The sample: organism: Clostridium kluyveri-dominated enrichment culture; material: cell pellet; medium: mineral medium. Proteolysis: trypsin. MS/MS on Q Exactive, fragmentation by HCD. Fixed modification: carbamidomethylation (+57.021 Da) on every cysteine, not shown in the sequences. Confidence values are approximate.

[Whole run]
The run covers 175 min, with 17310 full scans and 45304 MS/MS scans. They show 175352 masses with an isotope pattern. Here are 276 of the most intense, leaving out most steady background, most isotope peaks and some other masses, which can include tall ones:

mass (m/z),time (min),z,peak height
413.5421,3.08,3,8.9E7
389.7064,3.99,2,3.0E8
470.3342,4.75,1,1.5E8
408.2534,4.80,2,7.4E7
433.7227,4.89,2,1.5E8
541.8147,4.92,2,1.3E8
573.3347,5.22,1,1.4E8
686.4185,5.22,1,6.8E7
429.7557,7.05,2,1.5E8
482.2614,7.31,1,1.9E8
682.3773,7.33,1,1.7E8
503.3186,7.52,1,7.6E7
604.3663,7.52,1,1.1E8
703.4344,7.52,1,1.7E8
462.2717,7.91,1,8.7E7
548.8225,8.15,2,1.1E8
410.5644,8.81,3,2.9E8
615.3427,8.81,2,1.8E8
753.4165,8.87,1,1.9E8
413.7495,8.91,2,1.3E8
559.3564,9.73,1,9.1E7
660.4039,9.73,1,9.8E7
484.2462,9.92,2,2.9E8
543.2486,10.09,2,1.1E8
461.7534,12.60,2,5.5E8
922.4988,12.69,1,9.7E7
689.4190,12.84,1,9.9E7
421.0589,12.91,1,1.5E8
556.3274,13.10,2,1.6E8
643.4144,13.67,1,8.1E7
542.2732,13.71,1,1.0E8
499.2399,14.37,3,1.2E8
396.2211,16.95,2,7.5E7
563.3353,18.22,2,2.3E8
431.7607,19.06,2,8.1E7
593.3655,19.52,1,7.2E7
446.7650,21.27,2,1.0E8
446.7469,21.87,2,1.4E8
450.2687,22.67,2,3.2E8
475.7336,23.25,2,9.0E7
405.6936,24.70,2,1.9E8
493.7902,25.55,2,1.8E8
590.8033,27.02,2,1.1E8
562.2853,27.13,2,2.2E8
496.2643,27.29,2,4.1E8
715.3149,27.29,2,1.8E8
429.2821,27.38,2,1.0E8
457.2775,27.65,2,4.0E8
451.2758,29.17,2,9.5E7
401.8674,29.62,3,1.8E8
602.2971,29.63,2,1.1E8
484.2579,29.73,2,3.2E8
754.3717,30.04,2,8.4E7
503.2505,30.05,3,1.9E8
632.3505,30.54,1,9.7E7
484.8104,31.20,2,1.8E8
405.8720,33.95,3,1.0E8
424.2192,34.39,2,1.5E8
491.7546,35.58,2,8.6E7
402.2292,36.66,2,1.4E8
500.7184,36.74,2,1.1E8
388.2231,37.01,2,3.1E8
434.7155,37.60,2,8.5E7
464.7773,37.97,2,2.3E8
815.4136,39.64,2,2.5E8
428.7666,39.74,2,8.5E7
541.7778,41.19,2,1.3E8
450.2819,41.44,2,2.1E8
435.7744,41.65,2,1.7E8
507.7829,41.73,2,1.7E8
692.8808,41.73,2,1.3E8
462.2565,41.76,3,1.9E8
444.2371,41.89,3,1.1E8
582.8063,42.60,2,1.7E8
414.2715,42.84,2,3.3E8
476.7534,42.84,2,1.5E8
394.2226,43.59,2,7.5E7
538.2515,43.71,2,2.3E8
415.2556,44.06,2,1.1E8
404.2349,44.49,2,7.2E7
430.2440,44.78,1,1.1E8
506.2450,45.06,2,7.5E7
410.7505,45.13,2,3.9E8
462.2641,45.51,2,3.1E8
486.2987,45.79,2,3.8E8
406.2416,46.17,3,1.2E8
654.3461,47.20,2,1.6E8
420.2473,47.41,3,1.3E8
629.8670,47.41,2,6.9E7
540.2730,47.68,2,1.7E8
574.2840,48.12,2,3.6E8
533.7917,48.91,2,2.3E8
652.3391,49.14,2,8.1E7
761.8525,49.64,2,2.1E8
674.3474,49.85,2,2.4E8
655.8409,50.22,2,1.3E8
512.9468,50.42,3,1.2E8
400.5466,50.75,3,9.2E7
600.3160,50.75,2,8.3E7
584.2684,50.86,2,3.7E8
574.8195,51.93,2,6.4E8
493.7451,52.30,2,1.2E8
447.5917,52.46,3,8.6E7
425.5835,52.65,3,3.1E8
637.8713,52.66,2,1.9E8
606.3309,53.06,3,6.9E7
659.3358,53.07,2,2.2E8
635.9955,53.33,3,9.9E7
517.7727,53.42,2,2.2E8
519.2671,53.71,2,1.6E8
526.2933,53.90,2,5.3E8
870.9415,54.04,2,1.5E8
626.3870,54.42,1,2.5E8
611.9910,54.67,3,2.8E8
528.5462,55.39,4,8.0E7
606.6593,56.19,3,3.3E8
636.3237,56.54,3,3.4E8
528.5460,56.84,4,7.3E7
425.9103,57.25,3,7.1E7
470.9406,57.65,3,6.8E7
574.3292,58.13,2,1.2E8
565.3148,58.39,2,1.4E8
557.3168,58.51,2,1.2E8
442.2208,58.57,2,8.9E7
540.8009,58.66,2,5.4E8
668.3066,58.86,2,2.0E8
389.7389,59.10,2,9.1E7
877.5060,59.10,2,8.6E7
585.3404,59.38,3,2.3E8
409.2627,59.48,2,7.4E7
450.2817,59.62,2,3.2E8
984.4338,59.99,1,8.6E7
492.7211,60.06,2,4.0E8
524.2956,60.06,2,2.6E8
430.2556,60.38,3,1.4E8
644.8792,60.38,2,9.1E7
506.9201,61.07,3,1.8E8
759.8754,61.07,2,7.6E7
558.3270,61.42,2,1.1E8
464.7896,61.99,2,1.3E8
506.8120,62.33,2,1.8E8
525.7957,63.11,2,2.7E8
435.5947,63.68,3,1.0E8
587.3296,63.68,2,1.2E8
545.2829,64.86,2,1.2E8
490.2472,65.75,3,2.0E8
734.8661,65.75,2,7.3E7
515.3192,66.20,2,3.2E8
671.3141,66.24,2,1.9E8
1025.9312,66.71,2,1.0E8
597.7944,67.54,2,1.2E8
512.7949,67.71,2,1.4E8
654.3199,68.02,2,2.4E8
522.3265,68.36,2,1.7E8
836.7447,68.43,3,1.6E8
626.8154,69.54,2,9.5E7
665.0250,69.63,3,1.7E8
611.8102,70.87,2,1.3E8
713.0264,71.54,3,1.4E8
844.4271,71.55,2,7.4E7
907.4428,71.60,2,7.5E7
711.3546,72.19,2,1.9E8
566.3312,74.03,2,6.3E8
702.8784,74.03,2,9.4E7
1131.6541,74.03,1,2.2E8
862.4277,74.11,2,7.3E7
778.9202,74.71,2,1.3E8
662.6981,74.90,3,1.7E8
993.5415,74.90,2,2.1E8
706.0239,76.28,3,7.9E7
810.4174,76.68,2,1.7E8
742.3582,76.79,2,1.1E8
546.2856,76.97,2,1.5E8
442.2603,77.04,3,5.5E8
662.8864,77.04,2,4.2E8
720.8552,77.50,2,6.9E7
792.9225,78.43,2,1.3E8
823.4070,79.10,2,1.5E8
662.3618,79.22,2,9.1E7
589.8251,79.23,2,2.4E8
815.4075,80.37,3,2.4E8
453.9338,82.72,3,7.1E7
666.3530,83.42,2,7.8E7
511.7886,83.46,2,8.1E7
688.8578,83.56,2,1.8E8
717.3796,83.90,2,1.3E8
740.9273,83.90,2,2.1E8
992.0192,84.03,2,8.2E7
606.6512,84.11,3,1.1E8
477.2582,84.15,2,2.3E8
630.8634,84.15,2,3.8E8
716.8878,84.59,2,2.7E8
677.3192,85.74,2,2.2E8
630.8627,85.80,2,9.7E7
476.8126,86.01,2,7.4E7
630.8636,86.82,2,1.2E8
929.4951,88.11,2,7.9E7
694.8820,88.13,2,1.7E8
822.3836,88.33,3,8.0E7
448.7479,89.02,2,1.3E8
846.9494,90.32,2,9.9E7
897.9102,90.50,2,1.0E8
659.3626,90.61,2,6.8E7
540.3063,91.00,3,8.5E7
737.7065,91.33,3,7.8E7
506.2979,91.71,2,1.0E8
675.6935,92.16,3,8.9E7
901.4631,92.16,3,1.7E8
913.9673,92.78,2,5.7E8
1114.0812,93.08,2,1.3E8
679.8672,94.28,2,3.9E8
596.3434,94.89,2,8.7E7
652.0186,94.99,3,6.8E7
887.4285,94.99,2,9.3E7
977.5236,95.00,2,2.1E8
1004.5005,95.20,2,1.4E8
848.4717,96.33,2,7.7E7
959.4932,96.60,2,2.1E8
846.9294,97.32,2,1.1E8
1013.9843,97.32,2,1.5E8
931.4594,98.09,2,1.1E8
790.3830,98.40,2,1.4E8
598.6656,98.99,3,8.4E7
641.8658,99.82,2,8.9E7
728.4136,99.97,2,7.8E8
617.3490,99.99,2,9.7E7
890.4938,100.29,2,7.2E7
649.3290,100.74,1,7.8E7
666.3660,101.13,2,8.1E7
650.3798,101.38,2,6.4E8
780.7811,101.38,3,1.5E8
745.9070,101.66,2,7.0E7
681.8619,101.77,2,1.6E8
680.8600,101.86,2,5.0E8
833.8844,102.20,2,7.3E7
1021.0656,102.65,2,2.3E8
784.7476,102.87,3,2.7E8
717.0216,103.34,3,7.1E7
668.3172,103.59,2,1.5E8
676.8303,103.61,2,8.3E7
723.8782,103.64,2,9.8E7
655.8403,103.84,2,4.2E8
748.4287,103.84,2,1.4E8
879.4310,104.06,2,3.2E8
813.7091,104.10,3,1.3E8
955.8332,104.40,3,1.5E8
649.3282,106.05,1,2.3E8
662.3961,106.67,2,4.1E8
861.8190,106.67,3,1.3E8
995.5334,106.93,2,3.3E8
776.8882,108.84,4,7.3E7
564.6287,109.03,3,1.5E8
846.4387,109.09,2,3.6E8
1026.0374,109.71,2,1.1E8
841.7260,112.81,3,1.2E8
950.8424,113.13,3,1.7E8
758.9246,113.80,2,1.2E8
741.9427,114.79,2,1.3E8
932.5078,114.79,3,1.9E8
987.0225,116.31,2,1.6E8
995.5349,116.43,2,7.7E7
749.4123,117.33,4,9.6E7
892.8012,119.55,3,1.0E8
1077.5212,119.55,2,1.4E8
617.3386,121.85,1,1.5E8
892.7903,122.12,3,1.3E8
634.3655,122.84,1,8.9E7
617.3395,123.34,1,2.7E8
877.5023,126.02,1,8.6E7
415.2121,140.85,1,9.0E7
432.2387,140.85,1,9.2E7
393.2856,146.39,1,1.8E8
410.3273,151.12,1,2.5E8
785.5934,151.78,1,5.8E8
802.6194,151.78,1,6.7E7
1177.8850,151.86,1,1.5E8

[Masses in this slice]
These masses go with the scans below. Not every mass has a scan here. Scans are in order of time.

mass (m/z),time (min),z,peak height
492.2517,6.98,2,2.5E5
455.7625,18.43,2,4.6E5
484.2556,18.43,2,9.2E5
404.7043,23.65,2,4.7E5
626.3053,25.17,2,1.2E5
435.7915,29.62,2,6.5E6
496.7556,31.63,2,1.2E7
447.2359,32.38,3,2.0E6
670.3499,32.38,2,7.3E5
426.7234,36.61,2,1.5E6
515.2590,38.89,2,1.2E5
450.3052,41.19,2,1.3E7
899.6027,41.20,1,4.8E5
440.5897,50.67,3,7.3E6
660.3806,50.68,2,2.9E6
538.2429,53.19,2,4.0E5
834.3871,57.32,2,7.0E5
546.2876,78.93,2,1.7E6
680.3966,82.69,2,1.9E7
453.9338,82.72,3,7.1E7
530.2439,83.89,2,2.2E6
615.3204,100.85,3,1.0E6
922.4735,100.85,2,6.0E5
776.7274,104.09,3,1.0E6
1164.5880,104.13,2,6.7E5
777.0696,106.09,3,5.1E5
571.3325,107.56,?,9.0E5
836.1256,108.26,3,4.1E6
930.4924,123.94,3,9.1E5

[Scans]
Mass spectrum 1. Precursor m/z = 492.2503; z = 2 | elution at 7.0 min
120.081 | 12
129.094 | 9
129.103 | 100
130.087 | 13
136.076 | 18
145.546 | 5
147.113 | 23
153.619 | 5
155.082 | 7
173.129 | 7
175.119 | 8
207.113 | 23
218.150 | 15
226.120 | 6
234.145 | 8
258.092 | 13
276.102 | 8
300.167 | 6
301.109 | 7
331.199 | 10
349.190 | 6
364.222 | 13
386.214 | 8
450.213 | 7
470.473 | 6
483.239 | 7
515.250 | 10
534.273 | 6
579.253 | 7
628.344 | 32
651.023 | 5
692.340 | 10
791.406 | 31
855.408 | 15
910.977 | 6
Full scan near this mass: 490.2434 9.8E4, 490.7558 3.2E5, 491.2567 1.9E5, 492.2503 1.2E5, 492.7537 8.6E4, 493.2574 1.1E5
Annotation: 136.076 is imm(Y); 175.119 is y1; 386.214 is y4-CH4SO; 450.213 is y4; 579.253 is y5; 628.344 is y6-CH4SO; 692.340 is y6; 791.406 is y7-CH4SO; 855.408 is y7
Possible peptides:
1. KYIEM[Oxidation]GAR	0.99

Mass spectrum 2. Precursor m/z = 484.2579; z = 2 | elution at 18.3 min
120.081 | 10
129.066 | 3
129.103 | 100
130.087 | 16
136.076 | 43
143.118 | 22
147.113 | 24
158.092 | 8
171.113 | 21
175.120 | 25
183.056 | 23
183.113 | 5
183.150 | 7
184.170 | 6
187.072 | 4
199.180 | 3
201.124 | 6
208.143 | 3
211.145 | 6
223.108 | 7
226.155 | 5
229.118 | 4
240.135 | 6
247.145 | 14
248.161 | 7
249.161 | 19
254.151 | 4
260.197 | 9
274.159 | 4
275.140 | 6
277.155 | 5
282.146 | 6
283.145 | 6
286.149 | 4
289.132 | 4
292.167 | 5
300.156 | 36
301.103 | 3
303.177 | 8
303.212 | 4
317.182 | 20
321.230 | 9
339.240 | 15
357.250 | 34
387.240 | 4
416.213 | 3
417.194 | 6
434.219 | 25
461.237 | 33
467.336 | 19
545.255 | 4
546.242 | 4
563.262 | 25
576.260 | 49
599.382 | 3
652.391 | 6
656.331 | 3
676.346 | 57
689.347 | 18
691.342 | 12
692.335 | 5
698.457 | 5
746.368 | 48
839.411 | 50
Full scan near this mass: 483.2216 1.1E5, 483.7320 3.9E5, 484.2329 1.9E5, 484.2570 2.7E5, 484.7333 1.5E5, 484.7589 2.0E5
Compared with scan 1, this peptide measures about 15.98 Da lighter. Recurring here: scan 1's y1. Moved by the same mass: scan 1's y4 to 434.219, y5 to 563.262, y6 to 676.346, y7 to 839.411.
Annotation: 136.076 is imm(Y); 158.092 is y1-NH3; 175.120 is y1; 274.159 is b2-H2O; 275.140 is b2-NH3; 286.149 is y3-NH3; 292.167 is b2; 303.177 is y3; 387.240 is b3-H2O; 417.194 is y4-NH3; 434.219 is y4; 545.255 is y5-H2O; 563.262 is y5; 676.346 is y6; 839.411 is y7
Possible peptides:
1. KYIEMGAR	0.90

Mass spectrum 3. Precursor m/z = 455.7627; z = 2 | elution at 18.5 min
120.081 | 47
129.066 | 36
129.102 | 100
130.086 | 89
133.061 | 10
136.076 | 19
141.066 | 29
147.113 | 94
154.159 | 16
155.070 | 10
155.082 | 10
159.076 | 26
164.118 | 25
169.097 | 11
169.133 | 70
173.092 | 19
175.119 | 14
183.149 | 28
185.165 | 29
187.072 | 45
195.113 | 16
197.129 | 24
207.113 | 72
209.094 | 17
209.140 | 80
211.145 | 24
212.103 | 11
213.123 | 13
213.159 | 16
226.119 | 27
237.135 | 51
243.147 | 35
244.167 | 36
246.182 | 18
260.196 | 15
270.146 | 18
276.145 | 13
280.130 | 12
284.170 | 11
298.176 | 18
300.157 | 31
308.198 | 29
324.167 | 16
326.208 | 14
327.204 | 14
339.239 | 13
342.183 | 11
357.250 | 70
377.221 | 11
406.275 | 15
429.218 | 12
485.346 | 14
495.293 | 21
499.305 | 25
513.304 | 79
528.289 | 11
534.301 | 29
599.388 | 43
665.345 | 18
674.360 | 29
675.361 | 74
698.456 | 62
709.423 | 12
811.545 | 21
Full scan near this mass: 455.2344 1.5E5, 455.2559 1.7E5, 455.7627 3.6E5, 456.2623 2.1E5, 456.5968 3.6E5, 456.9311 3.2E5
Annotation: 129.102 is y1-H2O; 130.086 is y1-NH3; 147.113 is y1; 209.140 is a2; 237.135 is b2; 246.182 is y2; 298.176 is internal SPI; 324.167 is b3; 342.183 is internal PIM; 377.221 is y3; 429.218 is internal SPIM; 534.301 is b5; 665.345 is b6
Possible peptides:
1. HVSPIMVK	0.95

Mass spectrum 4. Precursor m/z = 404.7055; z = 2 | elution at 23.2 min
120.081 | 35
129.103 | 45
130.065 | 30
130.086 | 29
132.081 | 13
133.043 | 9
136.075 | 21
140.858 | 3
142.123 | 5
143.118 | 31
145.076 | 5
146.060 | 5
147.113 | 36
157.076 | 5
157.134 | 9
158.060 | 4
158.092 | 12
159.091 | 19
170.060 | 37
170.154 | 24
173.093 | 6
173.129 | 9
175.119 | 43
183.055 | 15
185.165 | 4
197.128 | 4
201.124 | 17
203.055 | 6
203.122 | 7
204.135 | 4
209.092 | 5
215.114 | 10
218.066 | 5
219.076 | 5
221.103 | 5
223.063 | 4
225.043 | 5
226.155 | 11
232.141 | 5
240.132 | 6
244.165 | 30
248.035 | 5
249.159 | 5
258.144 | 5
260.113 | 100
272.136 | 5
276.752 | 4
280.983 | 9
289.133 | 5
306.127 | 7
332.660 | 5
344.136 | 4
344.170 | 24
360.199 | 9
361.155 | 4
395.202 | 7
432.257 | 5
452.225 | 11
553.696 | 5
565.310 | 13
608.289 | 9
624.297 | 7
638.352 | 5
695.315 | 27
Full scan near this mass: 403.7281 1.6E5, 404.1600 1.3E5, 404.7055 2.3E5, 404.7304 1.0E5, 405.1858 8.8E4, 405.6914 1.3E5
Annotation: 120.081 is imm(F); 129.103 is y1-H2O; 130.086 is y1-NH3; 133.043 is imm(C(cam)); 147.113 is y1; 173.129 is a2; 201.124 is b2; 226.155 is y2-H2O; 240.132 is b3-H2O; 244.165 is y2; 258.144 is b3; 608.289 is y5; 695.315 is y6
Possible peptides:
1. ISGFCPK	0.75

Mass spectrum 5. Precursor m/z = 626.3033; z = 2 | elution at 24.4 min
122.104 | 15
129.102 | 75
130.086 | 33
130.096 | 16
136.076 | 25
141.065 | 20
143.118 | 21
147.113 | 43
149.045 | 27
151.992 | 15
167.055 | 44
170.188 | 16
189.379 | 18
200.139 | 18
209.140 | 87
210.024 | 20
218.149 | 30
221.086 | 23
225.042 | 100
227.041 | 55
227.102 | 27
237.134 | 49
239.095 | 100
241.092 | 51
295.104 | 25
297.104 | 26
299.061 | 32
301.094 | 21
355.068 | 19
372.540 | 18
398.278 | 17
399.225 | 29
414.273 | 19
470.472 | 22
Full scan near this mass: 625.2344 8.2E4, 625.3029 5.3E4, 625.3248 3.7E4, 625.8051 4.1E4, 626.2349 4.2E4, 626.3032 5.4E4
Annotation: no ion series assigned
Possible peptides: not identified

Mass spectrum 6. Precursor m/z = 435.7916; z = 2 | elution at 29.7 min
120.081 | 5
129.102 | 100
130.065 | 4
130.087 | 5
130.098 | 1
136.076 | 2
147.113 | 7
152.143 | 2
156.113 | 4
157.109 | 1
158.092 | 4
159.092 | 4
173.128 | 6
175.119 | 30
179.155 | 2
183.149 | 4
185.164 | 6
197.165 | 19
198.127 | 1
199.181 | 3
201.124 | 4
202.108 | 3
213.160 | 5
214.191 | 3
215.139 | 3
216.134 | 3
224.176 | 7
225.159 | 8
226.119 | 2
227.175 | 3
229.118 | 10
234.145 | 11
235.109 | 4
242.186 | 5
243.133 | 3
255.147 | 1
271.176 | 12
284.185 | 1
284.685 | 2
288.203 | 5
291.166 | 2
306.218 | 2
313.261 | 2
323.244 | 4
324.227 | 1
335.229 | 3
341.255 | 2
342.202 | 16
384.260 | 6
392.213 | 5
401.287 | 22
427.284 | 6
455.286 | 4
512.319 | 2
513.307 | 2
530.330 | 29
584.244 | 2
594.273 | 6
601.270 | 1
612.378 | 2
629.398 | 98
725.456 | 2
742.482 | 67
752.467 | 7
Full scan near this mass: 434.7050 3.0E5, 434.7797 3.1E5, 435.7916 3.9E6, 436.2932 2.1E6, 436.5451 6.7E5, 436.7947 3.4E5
Annotation: 157.109 is y1-H2O; 158.092 is y1-NH3; 175.119 is y1; 185.164 is internal LV-CO; 199.181 is internal II-CO; 201.124 is internal VE-CO; 213.160 is internal LV; 214.191 is a2; 215.139 is internal EI-CO; 224.176 is b2-H2O; 225.159 is b2-NH3; 227.175 is internal II; 229.118 is internal VE; 242.186 is b2; 243.133 is internal EI; 271.176 is y2-NH3; 288.203 is y2; 313.261 is a3; 323.244 is b3-H2O; 324.227 is b3-NH3; 341.255 is b3; 342.202 is internal LVE; 384.260 is y3-NH3; 401.287 is y3; 455.286 is internal LVEI; 512.319 is y4-H2O; 513.307 is y4-NH3; 530.330 is y4; 629.398 is y5; 725.456 is y6-NH3; 742.482 is y6
Possible peptides:
1. KLVEIIR	0.90
2. KLVEILR	0.10

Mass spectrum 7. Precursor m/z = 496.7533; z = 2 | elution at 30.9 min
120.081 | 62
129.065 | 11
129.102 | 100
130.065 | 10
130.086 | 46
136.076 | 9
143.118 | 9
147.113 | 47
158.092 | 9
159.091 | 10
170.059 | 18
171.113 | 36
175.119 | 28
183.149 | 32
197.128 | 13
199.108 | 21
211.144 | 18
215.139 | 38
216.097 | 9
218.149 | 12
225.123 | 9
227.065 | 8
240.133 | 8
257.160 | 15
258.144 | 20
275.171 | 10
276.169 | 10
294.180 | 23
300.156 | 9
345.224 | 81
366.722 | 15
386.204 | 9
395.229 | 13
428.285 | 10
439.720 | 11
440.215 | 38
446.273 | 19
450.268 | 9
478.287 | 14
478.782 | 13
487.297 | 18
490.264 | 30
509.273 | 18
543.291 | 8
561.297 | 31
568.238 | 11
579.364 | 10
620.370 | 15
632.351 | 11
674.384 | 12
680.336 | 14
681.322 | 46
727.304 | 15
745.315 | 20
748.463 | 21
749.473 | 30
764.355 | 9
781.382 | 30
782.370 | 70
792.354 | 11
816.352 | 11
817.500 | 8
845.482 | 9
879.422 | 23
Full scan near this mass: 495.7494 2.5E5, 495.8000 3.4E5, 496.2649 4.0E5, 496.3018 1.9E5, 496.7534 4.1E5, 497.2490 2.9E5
Annotation: 120.081 is imm(F); 129.102 is y1-H2O; 130.086 is y1-NH3; 147.113 is y1; 183.149 is a2; 211.144 is b2; 276.169 is y2-H2O; 294.180 is y2; 395.229 is y3; 440.215 is y8++; 509.273 is y4; 681.322 is y6; 764.355 is y7-H2O; 782.370 is y7; 879.422 is y8
Possible peptides:
1. IPTGN[Deamidated]NTFK	0.90
2. IPTGNN[Deamidated]TFK	0.05

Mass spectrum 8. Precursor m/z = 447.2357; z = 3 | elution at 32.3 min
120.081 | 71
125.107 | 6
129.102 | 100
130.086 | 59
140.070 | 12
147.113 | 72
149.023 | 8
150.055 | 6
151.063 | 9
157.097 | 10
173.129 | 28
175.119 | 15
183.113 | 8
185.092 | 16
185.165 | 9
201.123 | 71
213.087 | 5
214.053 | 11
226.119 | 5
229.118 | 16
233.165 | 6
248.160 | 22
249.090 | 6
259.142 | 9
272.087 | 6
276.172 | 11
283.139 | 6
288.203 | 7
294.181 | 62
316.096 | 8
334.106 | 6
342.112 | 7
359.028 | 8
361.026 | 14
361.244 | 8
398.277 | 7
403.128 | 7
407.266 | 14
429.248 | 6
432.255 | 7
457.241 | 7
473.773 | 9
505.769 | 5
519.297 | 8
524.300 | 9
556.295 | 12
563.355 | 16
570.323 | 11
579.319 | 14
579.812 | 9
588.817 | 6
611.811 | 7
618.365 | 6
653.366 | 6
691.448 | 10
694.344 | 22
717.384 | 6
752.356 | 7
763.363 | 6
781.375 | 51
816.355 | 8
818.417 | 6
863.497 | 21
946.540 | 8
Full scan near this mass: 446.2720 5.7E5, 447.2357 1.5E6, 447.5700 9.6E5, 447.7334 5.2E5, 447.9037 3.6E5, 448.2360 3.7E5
Annotation: 120.081 is imm(F); 129.102 is y1-H2O; 130.086 is y1-NH3; 147.113 is y1; 157.097 is internal GV; 201.123 is a2; 229.118 is b2; 249.090 is internal TM[Oxidation]; 276.172 is y2-H2O; 294.181 is y2; 398.277 is internal KGVI; 407.266 is y3; 432.255 is y8++; 473.773 is y9-CH4SO++; 505.769 is y9++; 556.295 is y10++; 563.355 is y5; 611.811 is y11-H2O++; 691.448 is y6; 816.355 is b8-H2O; 863.497 is y8; 946.540 is y9-CH4SO
Possible peptides:
1. VETM[Oxidation]GDKGVIFK	0.99

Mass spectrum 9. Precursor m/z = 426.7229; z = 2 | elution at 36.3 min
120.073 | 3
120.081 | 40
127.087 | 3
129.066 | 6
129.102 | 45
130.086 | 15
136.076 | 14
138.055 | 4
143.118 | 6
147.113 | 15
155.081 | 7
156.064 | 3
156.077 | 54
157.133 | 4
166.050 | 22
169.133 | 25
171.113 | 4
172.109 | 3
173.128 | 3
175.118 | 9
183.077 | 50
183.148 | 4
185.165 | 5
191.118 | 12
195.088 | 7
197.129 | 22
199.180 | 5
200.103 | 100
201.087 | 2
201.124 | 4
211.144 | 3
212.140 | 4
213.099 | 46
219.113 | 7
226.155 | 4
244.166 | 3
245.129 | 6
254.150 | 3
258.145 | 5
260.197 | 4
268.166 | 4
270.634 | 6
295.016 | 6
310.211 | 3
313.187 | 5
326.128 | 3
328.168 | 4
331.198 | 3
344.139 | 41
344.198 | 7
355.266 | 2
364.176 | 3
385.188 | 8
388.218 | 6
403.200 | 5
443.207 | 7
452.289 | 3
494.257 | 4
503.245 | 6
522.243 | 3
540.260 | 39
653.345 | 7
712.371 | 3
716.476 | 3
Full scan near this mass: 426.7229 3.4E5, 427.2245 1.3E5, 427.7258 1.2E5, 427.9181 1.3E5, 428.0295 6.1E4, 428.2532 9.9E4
Annotation: 156.077 is y1; 169.133 is internal PV-CO; 172.109 is a2; 183.077 is b2-NH3; 183.148 is internal IP-CO; 195.088 is y2-H2O; 197.129 is internal PV; 200.103 is b2; 211.144 is internal IP; 213.099 is y2; 270.634 is y5++; 310.211 is internal IPV; 313.187 is b3; 326.128 is y3-H2O; 328.168 is internal PVM; 344.139 is y3; 385.188 is internal PVMG; 443.207 is y4; 540.260 is y5; 653.345 is y6
Possible peptides:
1. AQIPVMGH	0.99

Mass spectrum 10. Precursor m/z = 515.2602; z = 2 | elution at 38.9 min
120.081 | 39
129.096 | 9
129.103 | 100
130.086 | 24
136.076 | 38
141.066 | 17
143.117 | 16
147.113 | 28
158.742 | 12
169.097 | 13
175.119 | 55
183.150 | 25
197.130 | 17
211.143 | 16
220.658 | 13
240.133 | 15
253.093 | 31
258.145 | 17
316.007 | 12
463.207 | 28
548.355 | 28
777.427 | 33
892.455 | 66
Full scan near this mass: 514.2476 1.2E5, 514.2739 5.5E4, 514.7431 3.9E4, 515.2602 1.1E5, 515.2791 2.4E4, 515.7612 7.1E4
Annotation: 120.081 is imm(F); 175.119 is y1; 253.093 is b2; 548.355 is y4; 777.427 is y7; 892.455 is y8
Possible peptides:
1. HDGGDFILR	0.85

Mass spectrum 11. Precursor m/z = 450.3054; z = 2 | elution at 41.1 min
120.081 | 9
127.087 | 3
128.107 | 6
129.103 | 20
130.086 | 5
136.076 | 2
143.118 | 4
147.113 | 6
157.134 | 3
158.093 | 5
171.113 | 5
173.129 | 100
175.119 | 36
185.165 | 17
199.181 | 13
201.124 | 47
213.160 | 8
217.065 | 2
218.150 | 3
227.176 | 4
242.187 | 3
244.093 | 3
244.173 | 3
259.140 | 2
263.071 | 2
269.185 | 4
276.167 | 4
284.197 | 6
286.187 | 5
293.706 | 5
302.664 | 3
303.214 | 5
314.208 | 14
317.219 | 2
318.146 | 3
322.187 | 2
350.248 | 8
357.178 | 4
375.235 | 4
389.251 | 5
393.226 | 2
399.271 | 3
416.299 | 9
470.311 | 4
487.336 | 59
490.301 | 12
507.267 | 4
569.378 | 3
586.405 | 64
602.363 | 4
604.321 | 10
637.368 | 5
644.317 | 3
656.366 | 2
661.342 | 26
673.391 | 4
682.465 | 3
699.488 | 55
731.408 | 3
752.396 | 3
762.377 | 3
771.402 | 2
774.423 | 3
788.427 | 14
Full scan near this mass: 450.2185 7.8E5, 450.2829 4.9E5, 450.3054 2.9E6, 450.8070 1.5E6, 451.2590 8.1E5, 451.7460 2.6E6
Annotation: 143.118 is internal VA-CO; 158.093 is y1-NH3; 171.113 is internal VA; 173.129 is a2; 175.119 is y1; 185.165 is internal LV-CO; 199.181 is internal LL-CO; 201.124 is b2; 213.160 is internal LV; 227.176 is internal LL; 242.187 is internal LK; 244.173 is y4++; 284.197 is internal LVA; 286.187 is y2-NH3; 293.706 is y5++; 303.214 is y2; 314.208 is b3; 350.248 is y6++; 399.271 is y3-NH3; 416.299 is y3; 470.311 is y4-NH3; 487.336 is y4; 569.378 is y5-NH3; 586.405 is y5; 682.465 is y6-NH3; 699.488 is y6
Possible peptides:
1. SLLVALKR	0.99

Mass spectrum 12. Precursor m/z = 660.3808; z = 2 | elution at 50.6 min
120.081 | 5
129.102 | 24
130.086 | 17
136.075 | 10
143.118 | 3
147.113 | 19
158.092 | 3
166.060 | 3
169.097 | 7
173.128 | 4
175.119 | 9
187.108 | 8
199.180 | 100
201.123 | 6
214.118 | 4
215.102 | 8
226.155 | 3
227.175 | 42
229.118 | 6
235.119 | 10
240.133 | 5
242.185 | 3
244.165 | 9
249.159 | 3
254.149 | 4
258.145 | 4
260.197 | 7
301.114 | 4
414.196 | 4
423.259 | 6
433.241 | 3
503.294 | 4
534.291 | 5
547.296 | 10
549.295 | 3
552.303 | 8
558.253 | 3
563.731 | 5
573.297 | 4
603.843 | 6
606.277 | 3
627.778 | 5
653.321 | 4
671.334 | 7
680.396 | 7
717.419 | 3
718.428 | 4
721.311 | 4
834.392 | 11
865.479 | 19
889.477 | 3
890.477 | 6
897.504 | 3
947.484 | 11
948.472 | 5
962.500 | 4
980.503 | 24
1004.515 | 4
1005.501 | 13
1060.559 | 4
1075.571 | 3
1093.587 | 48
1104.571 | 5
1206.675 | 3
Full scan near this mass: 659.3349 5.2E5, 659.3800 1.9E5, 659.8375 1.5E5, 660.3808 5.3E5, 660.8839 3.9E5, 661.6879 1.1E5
Annotation: 129.102 is y1-H2O; 130.086 is y1-NH3; 136.075 is imm(Y); 147.113 is y1; 199.180 is a2; 201.123 is internal LD-CO; 227.175 is b2; 229.118 is internal LD; 240.133 is internal KE-H2O; 242.185 is y2-H2O; 258.145 is internal KE; 260.197 is y2; 301.114 is internal DGQ; 414.196 is internal LDGQ; 423.259 is y3; 433.241 is y7++; 534.291 is y4-H2O; 547.296 is y9++; 552.303 is y4; 603.843 is y10++; 680.396 is y5; 865.479 is y7; 897.504 is b8; 962.500 is y8-H2O; 980.503 is y8; 1060.559 is b9; 1075.571 is y9-H2O; 1093.587 is y9; 1206.675 is y10
Possible peptides:
1. IILDGQKEYLK	0.99

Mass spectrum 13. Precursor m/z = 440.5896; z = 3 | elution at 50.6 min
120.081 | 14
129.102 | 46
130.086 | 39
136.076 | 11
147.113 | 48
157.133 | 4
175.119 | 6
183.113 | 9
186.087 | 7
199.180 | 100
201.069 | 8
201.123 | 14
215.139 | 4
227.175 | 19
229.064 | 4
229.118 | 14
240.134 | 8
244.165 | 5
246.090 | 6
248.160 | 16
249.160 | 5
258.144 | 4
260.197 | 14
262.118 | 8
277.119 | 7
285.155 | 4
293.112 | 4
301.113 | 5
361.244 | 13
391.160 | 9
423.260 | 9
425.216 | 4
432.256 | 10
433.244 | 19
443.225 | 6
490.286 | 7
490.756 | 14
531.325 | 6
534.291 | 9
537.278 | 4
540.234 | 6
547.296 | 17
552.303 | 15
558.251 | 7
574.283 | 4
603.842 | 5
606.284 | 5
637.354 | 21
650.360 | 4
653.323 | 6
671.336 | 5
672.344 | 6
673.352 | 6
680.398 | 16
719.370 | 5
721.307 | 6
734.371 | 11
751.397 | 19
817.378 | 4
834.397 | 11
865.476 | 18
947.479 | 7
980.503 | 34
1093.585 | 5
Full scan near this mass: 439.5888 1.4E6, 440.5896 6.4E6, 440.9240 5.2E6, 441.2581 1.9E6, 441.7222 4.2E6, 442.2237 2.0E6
Same neutral mass as scan 12, at another charge and at about the same time. Recurring here: scan 12's y4, y5, y7, y7++, y8, y9, y9++ and y10++.
Annotation: 129.102 is y1-H2O; 130.086 is y1-NH3; 136.076 is imm(Y); 147.113 is y1; 186.087 is internal GQ; 199.180 is a2; 201.123 is internal LD-CO; 227.175 is b2; 229.118 is internal LD; 240.134 is internal KE-H2O; 258.144 is internal KE; 260.197 is y2; 293.112 is internal EY; 301.113 is internal DGQ; 423.260 is y3; 433.244 is y7++; 443.225 is internal GQKE; 490.756 is y8++; 534.291 is y4-H2O; 547.296 is y9++; 552.303 is y4; 603.842 is y10++; 680.398 is y5; 865.476 is y7; 980.503 is y8; 1093.585 is y9
Possible peptides:
1. IILDGQKEYLK	0.99

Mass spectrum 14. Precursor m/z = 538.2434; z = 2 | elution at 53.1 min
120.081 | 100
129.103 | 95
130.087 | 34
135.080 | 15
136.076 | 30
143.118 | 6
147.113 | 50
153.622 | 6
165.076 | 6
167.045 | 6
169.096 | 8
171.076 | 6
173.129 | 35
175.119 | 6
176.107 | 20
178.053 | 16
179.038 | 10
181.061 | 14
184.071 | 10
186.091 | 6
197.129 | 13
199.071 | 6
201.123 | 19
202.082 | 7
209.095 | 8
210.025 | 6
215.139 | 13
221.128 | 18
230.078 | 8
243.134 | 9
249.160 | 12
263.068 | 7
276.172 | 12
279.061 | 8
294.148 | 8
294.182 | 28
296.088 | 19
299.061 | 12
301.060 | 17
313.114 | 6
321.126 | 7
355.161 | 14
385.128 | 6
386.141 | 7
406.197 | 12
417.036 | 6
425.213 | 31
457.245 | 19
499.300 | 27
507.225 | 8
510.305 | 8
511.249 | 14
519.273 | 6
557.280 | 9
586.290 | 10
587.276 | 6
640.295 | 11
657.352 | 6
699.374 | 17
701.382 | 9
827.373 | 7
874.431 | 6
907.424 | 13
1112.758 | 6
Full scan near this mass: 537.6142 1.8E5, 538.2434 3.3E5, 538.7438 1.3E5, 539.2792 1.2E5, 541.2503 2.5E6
Annotation: 120.081 is imm(F); 129.103 is y1-H2O; 130.087 is y1-NH3; 136.076 is imm(Y); 147.113 is y1; 202.082 is a2; 230.078 is b2; 276.172 is y2-H2O; 294.182 is y2; 313.114 is b3-CH4SO; 406.197 is internal LEY; 457.245 is y3; 586.290 is y4; 699.374 is y5
Possible peptides:
1. NDM[Oxidation]LEYFK	0.99

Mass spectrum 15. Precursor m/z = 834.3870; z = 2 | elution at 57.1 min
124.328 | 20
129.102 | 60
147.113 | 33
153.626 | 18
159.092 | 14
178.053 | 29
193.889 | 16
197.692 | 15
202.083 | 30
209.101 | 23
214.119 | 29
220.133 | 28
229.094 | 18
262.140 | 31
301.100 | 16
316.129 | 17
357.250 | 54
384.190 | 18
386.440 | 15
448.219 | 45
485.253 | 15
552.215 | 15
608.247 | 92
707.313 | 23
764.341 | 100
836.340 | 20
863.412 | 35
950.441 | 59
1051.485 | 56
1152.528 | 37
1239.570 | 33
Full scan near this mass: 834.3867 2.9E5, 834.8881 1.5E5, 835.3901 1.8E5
Annotation: 129.102 is y1-H2O; 147.113 is y1; 159.092 is imm(W); 202.083 is internal SN; 229.094 is internal NN; 262.140 is y2; 448.219 is y3; 608.247 is y4; 707.313 is y5; 764.341 is y6; 863.412 is y7; 950.441 is y8; 1051.485 is y9; 1152.528 is y10; 1239.570 is y11
Possible peptides:
1. LSNNSTTSVGVCWDK	0.99

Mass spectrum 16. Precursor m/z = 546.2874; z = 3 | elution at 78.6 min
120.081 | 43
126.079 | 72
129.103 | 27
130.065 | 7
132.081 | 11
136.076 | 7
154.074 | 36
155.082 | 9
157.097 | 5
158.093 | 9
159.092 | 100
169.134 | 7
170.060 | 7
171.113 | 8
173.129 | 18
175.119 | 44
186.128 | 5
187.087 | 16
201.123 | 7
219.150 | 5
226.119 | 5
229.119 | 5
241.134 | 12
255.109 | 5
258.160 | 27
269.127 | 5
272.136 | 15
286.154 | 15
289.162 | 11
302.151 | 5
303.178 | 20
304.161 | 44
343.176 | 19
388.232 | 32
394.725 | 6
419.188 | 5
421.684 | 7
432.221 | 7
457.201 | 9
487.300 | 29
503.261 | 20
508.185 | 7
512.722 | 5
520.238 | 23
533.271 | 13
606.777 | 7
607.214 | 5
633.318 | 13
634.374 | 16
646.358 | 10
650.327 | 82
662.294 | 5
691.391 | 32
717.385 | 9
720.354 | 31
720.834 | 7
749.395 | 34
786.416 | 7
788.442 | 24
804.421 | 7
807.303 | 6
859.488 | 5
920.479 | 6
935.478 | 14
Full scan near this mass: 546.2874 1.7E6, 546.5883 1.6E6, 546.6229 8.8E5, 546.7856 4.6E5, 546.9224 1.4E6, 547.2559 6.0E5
Annotation: 120.081 is imm(F); 158.093 is y1-NH3; 175.119 is y1; 258.160 is b2-H2O; 286.154 is y2-H2O; 304.161 is y2; 419.188 is y3; 520.238 is y4; 533.271 is b5; 633.318 is y5; 646.358 is b6; 717.385 is b7; 720.354 is y6; 786.416 is b8-H2O; 804.421 is b8; 920.479 is y8
Possible peptides:
1. KFDAAIASISITDER	0.99

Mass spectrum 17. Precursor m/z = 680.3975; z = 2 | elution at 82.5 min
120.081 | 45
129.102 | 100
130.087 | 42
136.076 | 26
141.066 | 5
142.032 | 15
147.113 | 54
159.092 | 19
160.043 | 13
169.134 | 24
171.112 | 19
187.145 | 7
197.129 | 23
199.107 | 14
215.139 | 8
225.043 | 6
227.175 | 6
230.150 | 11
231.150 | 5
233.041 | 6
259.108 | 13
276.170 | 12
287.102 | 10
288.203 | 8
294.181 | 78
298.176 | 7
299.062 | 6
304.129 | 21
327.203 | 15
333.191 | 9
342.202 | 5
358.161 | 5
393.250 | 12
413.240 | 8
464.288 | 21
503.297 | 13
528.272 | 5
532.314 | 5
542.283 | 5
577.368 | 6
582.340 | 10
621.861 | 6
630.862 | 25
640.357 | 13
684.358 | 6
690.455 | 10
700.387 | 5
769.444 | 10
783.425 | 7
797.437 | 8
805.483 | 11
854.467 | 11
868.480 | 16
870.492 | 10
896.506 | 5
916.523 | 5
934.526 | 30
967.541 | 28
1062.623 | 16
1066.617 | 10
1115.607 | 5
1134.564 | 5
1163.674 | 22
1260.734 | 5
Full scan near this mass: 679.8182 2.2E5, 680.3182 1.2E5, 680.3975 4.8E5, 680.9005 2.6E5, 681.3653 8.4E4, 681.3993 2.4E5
Annotation: 120.081 is imm(F); 129.102 is y1-H2O; 130.087 is y1-NH3; 147.113 is y1; 169.134 is a2; 171.112 is internal AV; 197.129 is b2; 199.107 is internal PT; 227.175 is internal LI; 230.150 is internal TK; 276.170 is y2-H2O; 294.181 is y2; 298.176 is b3; 327.203 is internal PTK; 342.202 is internal DLI; 358.161 is internal EDL; 393.250 is y3; 413.240 is internal DLIA; 464.288 is y4; 577.368 is y5; 582.340 is y10++; 621.861 is y11-H2O++; 630.862 is y11++; 684.358 is internal PTKEDL; 690.455 is y6; 783.425 is b7; 805.483 is y7; 896.506 is b8; 916.523 is y8-H2O; 934.526 is y8; 967.541 is b9; 1062.623 is y9; 1066.617 is b10; 1163.674 is y10; 1260.734 is y11
Possible peptides:
1. VPTKEDLIAVFK	0.99

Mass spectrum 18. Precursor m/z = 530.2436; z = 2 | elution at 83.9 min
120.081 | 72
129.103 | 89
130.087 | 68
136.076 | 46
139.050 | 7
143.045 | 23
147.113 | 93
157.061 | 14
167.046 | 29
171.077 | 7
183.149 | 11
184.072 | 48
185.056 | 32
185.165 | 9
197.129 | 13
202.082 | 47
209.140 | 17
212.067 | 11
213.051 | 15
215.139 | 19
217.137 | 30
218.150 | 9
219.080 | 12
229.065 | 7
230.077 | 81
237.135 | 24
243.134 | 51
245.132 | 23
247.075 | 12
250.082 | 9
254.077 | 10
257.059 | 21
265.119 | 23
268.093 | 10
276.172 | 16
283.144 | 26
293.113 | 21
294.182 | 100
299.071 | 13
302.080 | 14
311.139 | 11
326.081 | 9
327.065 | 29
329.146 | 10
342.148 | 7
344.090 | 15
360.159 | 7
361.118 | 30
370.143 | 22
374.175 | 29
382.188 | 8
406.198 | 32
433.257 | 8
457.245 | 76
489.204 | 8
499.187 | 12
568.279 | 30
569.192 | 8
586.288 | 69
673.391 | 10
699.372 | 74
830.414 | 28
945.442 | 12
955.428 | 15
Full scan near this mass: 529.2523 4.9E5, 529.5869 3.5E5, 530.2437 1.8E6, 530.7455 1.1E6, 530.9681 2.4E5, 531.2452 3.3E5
Relative to scan 14, this peptide measures about 16.00 Da lighter. Shared peaks include that scan's b2, y1, y2, y3, y4 and y5.
Annotation: 120.081 is imm(F); 129.103 is y1-H2O; 130.087 is y1-NH3; 136.076 is imm(Y); 147.113 is y1; 202.082 is a2; 212.067 is b2-H2O; 213.051 is b2-NH3; 215.139 is internal LE-CO; 217.137 is internal ML-CO; 219.080 is internal DM-CO; 230.077 is b2; 243.134 is internal LE; 245.132 is internal ML; 247.075 is internal DM; 265.119 is internal EY-CO; 276.172 is y2-H2O; 283.144 is internal YF-CO; 293.113 is internal EY; 294.182 is y2; 311.139 is internal YF; 344.090 is b3-NH3; 360.159 is internal DML; 361.118 is b3; 374.175 is internal MLE; 406.198 is internal LEY; 457.245 is y3; 489.204 is internal DMLE; 568.279 is y4-H2O; 586.288 is y4; 699.372 is y5; 830.414 is y6; 945.442 is y7
Possible peptides:
1. NDMLEYFK	0.99

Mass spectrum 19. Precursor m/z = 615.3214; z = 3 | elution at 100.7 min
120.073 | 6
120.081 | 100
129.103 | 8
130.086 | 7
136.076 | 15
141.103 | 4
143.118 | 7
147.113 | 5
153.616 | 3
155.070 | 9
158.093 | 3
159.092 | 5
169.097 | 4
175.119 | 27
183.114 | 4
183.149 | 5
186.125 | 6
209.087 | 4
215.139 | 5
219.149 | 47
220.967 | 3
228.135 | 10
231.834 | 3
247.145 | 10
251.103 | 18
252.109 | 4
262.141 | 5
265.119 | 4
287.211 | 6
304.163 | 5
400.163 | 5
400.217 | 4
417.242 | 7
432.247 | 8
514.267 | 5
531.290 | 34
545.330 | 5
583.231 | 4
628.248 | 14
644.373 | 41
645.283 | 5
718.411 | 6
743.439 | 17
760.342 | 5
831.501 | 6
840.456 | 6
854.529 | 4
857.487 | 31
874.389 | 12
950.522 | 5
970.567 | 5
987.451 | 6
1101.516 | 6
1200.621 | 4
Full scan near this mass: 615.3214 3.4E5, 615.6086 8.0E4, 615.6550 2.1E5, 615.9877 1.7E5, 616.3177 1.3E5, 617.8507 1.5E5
Annotation: 120.081 is imm(F); 158.093 is y1-NH3; 175.119 is y1; 219.149 is a2; 228.135 is internal NI; 247.145 is b2; 252.109 is internal HN; 304.163 is y2; 400.163 is internal FDH; 400.217 is y3-NH3; 417.242 is y3; 514.267 is y4-NH3; 531.290 is y4; 644.373 is y5; 743.439 is y6; 760.342 is b6; 840.456 is y7-NH3; 857.487 is y7; 874.389 is b7; 970.567 is y8; 1101.516 is b9
Possible peptides:
1. FVFDHNNINVLNLER	0.99

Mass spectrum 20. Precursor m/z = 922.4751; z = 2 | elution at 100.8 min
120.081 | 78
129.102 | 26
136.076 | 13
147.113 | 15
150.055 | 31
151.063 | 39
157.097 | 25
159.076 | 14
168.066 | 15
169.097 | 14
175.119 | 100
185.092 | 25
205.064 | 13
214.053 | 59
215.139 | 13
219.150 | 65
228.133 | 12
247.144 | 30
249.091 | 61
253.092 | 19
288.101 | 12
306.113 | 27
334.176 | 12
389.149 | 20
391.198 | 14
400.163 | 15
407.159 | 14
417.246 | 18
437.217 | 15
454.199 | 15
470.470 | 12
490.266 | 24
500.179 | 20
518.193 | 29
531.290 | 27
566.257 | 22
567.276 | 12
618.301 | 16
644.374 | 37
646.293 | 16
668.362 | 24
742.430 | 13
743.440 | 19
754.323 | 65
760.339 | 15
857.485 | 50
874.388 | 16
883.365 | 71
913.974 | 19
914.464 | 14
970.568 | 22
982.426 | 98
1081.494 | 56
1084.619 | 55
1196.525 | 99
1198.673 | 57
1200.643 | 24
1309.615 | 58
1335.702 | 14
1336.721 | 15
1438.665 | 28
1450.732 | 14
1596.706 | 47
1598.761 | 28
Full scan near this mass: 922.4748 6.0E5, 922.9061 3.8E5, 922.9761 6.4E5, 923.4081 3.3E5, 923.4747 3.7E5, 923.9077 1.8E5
The same neutral mass as scan 19, at another charge and at about the same time. The peaks in common include that scan's b7, y1, y3, y4, y5, y6, y7 and y8.
Annotation: 120.081 is imm(F); 175.119 is y1; 219.150 is a2; 247.144 is b2; 400.163 is internal FDH; 417.246 is y3; 531.290 is y4; 618.301 is a5; 644.374 is y5; 646.293 is b5; 668.362 is y11++; 743.440 is y6; 760.339 is b6; 857.485 is y7; 874.388 is b7; 913.974 is prec-NH3++; 970.568 is y8; 1084.619 is y9; 1335.702 is y11; 1450.732 is y12
Possible peptides:
1. FVFDHNNINVLNLER	0.99
Likely co-fragmented peptide: TM[Oxidation]GTELDVVEGMEFDR/2 at m/z 922.91, with 249.091 is b2; 306.113 is b3; 407.159 is b4; 437.217 is y3; 566.257 is y4; 754.323 is y6; 883.365 is y7; 982.426 is y8; 1081.494 is y9; 1196.525 is y10; 1309.615 is y11

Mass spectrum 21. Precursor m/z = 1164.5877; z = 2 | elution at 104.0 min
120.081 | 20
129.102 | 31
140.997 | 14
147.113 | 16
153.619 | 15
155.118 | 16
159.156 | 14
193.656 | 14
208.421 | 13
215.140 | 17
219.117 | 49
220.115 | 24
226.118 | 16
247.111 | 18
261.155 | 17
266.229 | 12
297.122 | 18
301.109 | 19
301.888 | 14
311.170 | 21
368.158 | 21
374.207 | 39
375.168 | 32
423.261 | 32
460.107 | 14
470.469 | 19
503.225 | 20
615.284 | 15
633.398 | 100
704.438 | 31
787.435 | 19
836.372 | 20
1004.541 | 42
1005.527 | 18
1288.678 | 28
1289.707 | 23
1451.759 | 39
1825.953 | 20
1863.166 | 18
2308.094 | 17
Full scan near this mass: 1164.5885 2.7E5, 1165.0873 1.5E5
Annotation: 120.081 is imm(F); 129.102 is y1-H2O; 147.113 is y1; 219.117 is a2; 247.111 is b2; 311.170 is b3-CH4SO; 374.207 is internal PLY; 375.168 is b3; 423.261 is y3; 503.225 is b4; 633.398 is y5; 704.438 is y6; 1004.541 is y9; 1288.678 is y12; 1451.759 is y13; 1825.953 is y17
Possible peptides:
1. M[Oxidation]VQQGAFVYGNIGNEAPLYIK	0.99

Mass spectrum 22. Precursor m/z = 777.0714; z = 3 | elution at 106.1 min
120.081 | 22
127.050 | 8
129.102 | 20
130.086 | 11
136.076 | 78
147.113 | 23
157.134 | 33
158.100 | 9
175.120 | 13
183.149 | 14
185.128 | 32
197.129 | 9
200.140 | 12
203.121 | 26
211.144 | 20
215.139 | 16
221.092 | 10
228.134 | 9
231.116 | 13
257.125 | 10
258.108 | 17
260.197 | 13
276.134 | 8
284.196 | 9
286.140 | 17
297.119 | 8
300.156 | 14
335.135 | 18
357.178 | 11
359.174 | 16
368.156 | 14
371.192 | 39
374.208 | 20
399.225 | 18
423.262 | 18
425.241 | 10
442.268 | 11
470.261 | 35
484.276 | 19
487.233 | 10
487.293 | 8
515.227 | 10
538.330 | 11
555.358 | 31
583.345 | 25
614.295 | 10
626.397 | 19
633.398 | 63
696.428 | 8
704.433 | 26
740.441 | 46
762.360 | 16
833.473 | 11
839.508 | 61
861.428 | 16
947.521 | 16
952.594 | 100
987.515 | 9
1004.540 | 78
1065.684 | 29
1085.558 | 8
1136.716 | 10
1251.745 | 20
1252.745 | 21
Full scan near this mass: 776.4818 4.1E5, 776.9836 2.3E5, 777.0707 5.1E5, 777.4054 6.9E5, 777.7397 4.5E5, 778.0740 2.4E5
Annotation: 120.081 is imm(F); 129.102 is y1-H2O; 130.086 is y1-NH3; 136.076 is imm(Y); 147.113 is y1; 257.125 is internal QGA; 260.197 is y2; 276.134 is internal GAF; 335.135 is internal YGN; 374.208 is internal PLY; 423.262 is y3; 487.293 is internal PLYI; 633.398 is y5; 704.433 is y6; 833.473 is y7; 947.521 is y8; 987.515 is y9-NH3; 1004.540 is y9
Possible peptides:
1. M[Oxidation]VQQGAFVYGNIGNEAPLYIK selected as M+1	0.80

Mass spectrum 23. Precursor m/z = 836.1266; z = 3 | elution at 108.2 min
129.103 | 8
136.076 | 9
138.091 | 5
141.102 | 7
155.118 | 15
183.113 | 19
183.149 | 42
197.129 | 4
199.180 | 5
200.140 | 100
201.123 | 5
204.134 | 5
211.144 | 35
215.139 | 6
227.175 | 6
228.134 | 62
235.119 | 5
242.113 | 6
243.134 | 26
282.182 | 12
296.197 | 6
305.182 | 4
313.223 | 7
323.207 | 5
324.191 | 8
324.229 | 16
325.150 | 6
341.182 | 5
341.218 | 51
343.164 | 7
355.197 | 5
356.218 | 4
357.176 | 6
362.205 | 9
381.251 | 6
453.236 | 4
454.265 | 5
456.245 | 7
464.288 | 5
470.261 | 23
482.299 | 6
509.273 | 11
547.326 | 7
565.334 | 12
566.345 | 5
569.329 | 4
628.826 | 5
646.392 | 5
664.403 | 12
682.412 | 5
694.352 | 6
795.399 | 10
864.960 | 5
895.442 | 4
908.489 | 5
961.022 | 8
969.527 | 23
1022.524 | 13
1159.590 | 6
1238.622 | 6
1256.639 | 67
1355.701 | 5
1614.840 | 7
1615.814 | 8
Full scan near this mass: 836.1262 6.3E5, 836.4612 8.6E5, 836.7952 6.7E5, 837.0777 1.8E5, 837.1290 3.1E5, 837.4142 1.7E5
Annotation: 129.103 is y1-H2O; 183.113 is internal TV-H2O; 183.149 is internal PI-CO; 197.129 is internal VP; 199.180 is internal LI-CO; 200.140 is a2; 201.123 is internal TV; 204.134 is y2; 211.144 is internal PI; 215.139 is internal IT; 227.175 is internal LI; 228.134 is b2; 235.119 is internal PH; 243.134 is internal IE; 305.182 is y3; 313.223 is a3; 323.207 is b3-H2O; 324.191 is b3-NH3; 324.229 is internal PII; 341.218 is b3; 356.218 is internal LIE; 362.205 is y4; 381.251 is internal PIIG; 453.236 is b4-NH3; 470.261 is b4; 482.299 is internal PIIGT; 509.273 is y5; 569.329 is b5; 628.826 is y12++; 694.352 is y7; 795.399 is y8; 908.489 is y9; 961.022 is y19-NH3++; 969.527 is y19++; 1022.524 is y10; 1159.590 is y11; 1238.622 is y12-H2O; 1256.639 is y12; 1355.701 is y13; 1614.840 is y16
Possible peptides:
1. NLIEVPIIGTTVPHNITGQFGTGK	0.98

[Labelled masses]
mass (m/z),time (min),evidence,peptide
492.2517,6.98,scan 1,KYIEM[Oxidation]GAR
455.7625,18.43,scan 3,HVSPIMVK
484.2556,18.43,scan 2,KYIEMGAR
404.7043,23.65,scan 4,ISGFCPK (uncertain)
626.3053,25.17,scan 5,unlabelled
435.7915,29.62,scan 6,KLVEIIR
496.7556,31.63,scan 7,IPTGN[Deamidated]NTFK (site uncertain)
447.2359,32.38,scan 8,VETM[Oxidation]GDKGVIFK
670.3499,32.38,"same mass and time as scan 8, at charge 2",VETM[Oxidation]GDKGVIFK
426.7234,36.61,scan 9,AQIPVMGH
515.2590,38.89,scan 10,HDGGDFILR
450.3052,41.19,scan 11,SLLVALKR
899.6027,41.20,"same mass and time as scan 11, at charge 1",SLLVALKR
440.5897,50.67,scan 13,IILDGQKEYLK
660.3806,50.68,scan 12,IILDGQKEYLK
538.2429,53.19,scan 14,NDM[Oxidation]LEYFK
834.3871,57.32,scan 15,LSNNSTTSVGVCWDK
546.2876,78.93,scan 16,KFDAAIASISITDER
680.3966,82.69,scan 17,VPTKEDLIAVFK
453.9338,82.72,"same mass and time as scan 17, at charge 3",VPTKEDLIAVFK
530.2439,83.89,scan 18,NDMLEYFK
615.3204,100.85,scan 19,FVFDHNNINVLNLER
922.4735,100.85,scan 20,FVFDHNNINVLNLER
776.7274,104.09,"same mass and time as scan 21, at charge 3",M[Oxidation]VQQGAFVYGNIGNEAPLYIK
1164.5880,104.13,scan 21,M[Oxidation]VQQGAFVYGNIGNEAPLYIK
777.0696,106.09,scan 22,M[Oxidation]VQQGAFVYGNIGNEAPLYIK selected as M+1 (uncertain)
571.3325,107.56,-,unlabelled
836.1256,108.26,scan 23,NLIEVPIIGTTVPHNITGQFGTGK
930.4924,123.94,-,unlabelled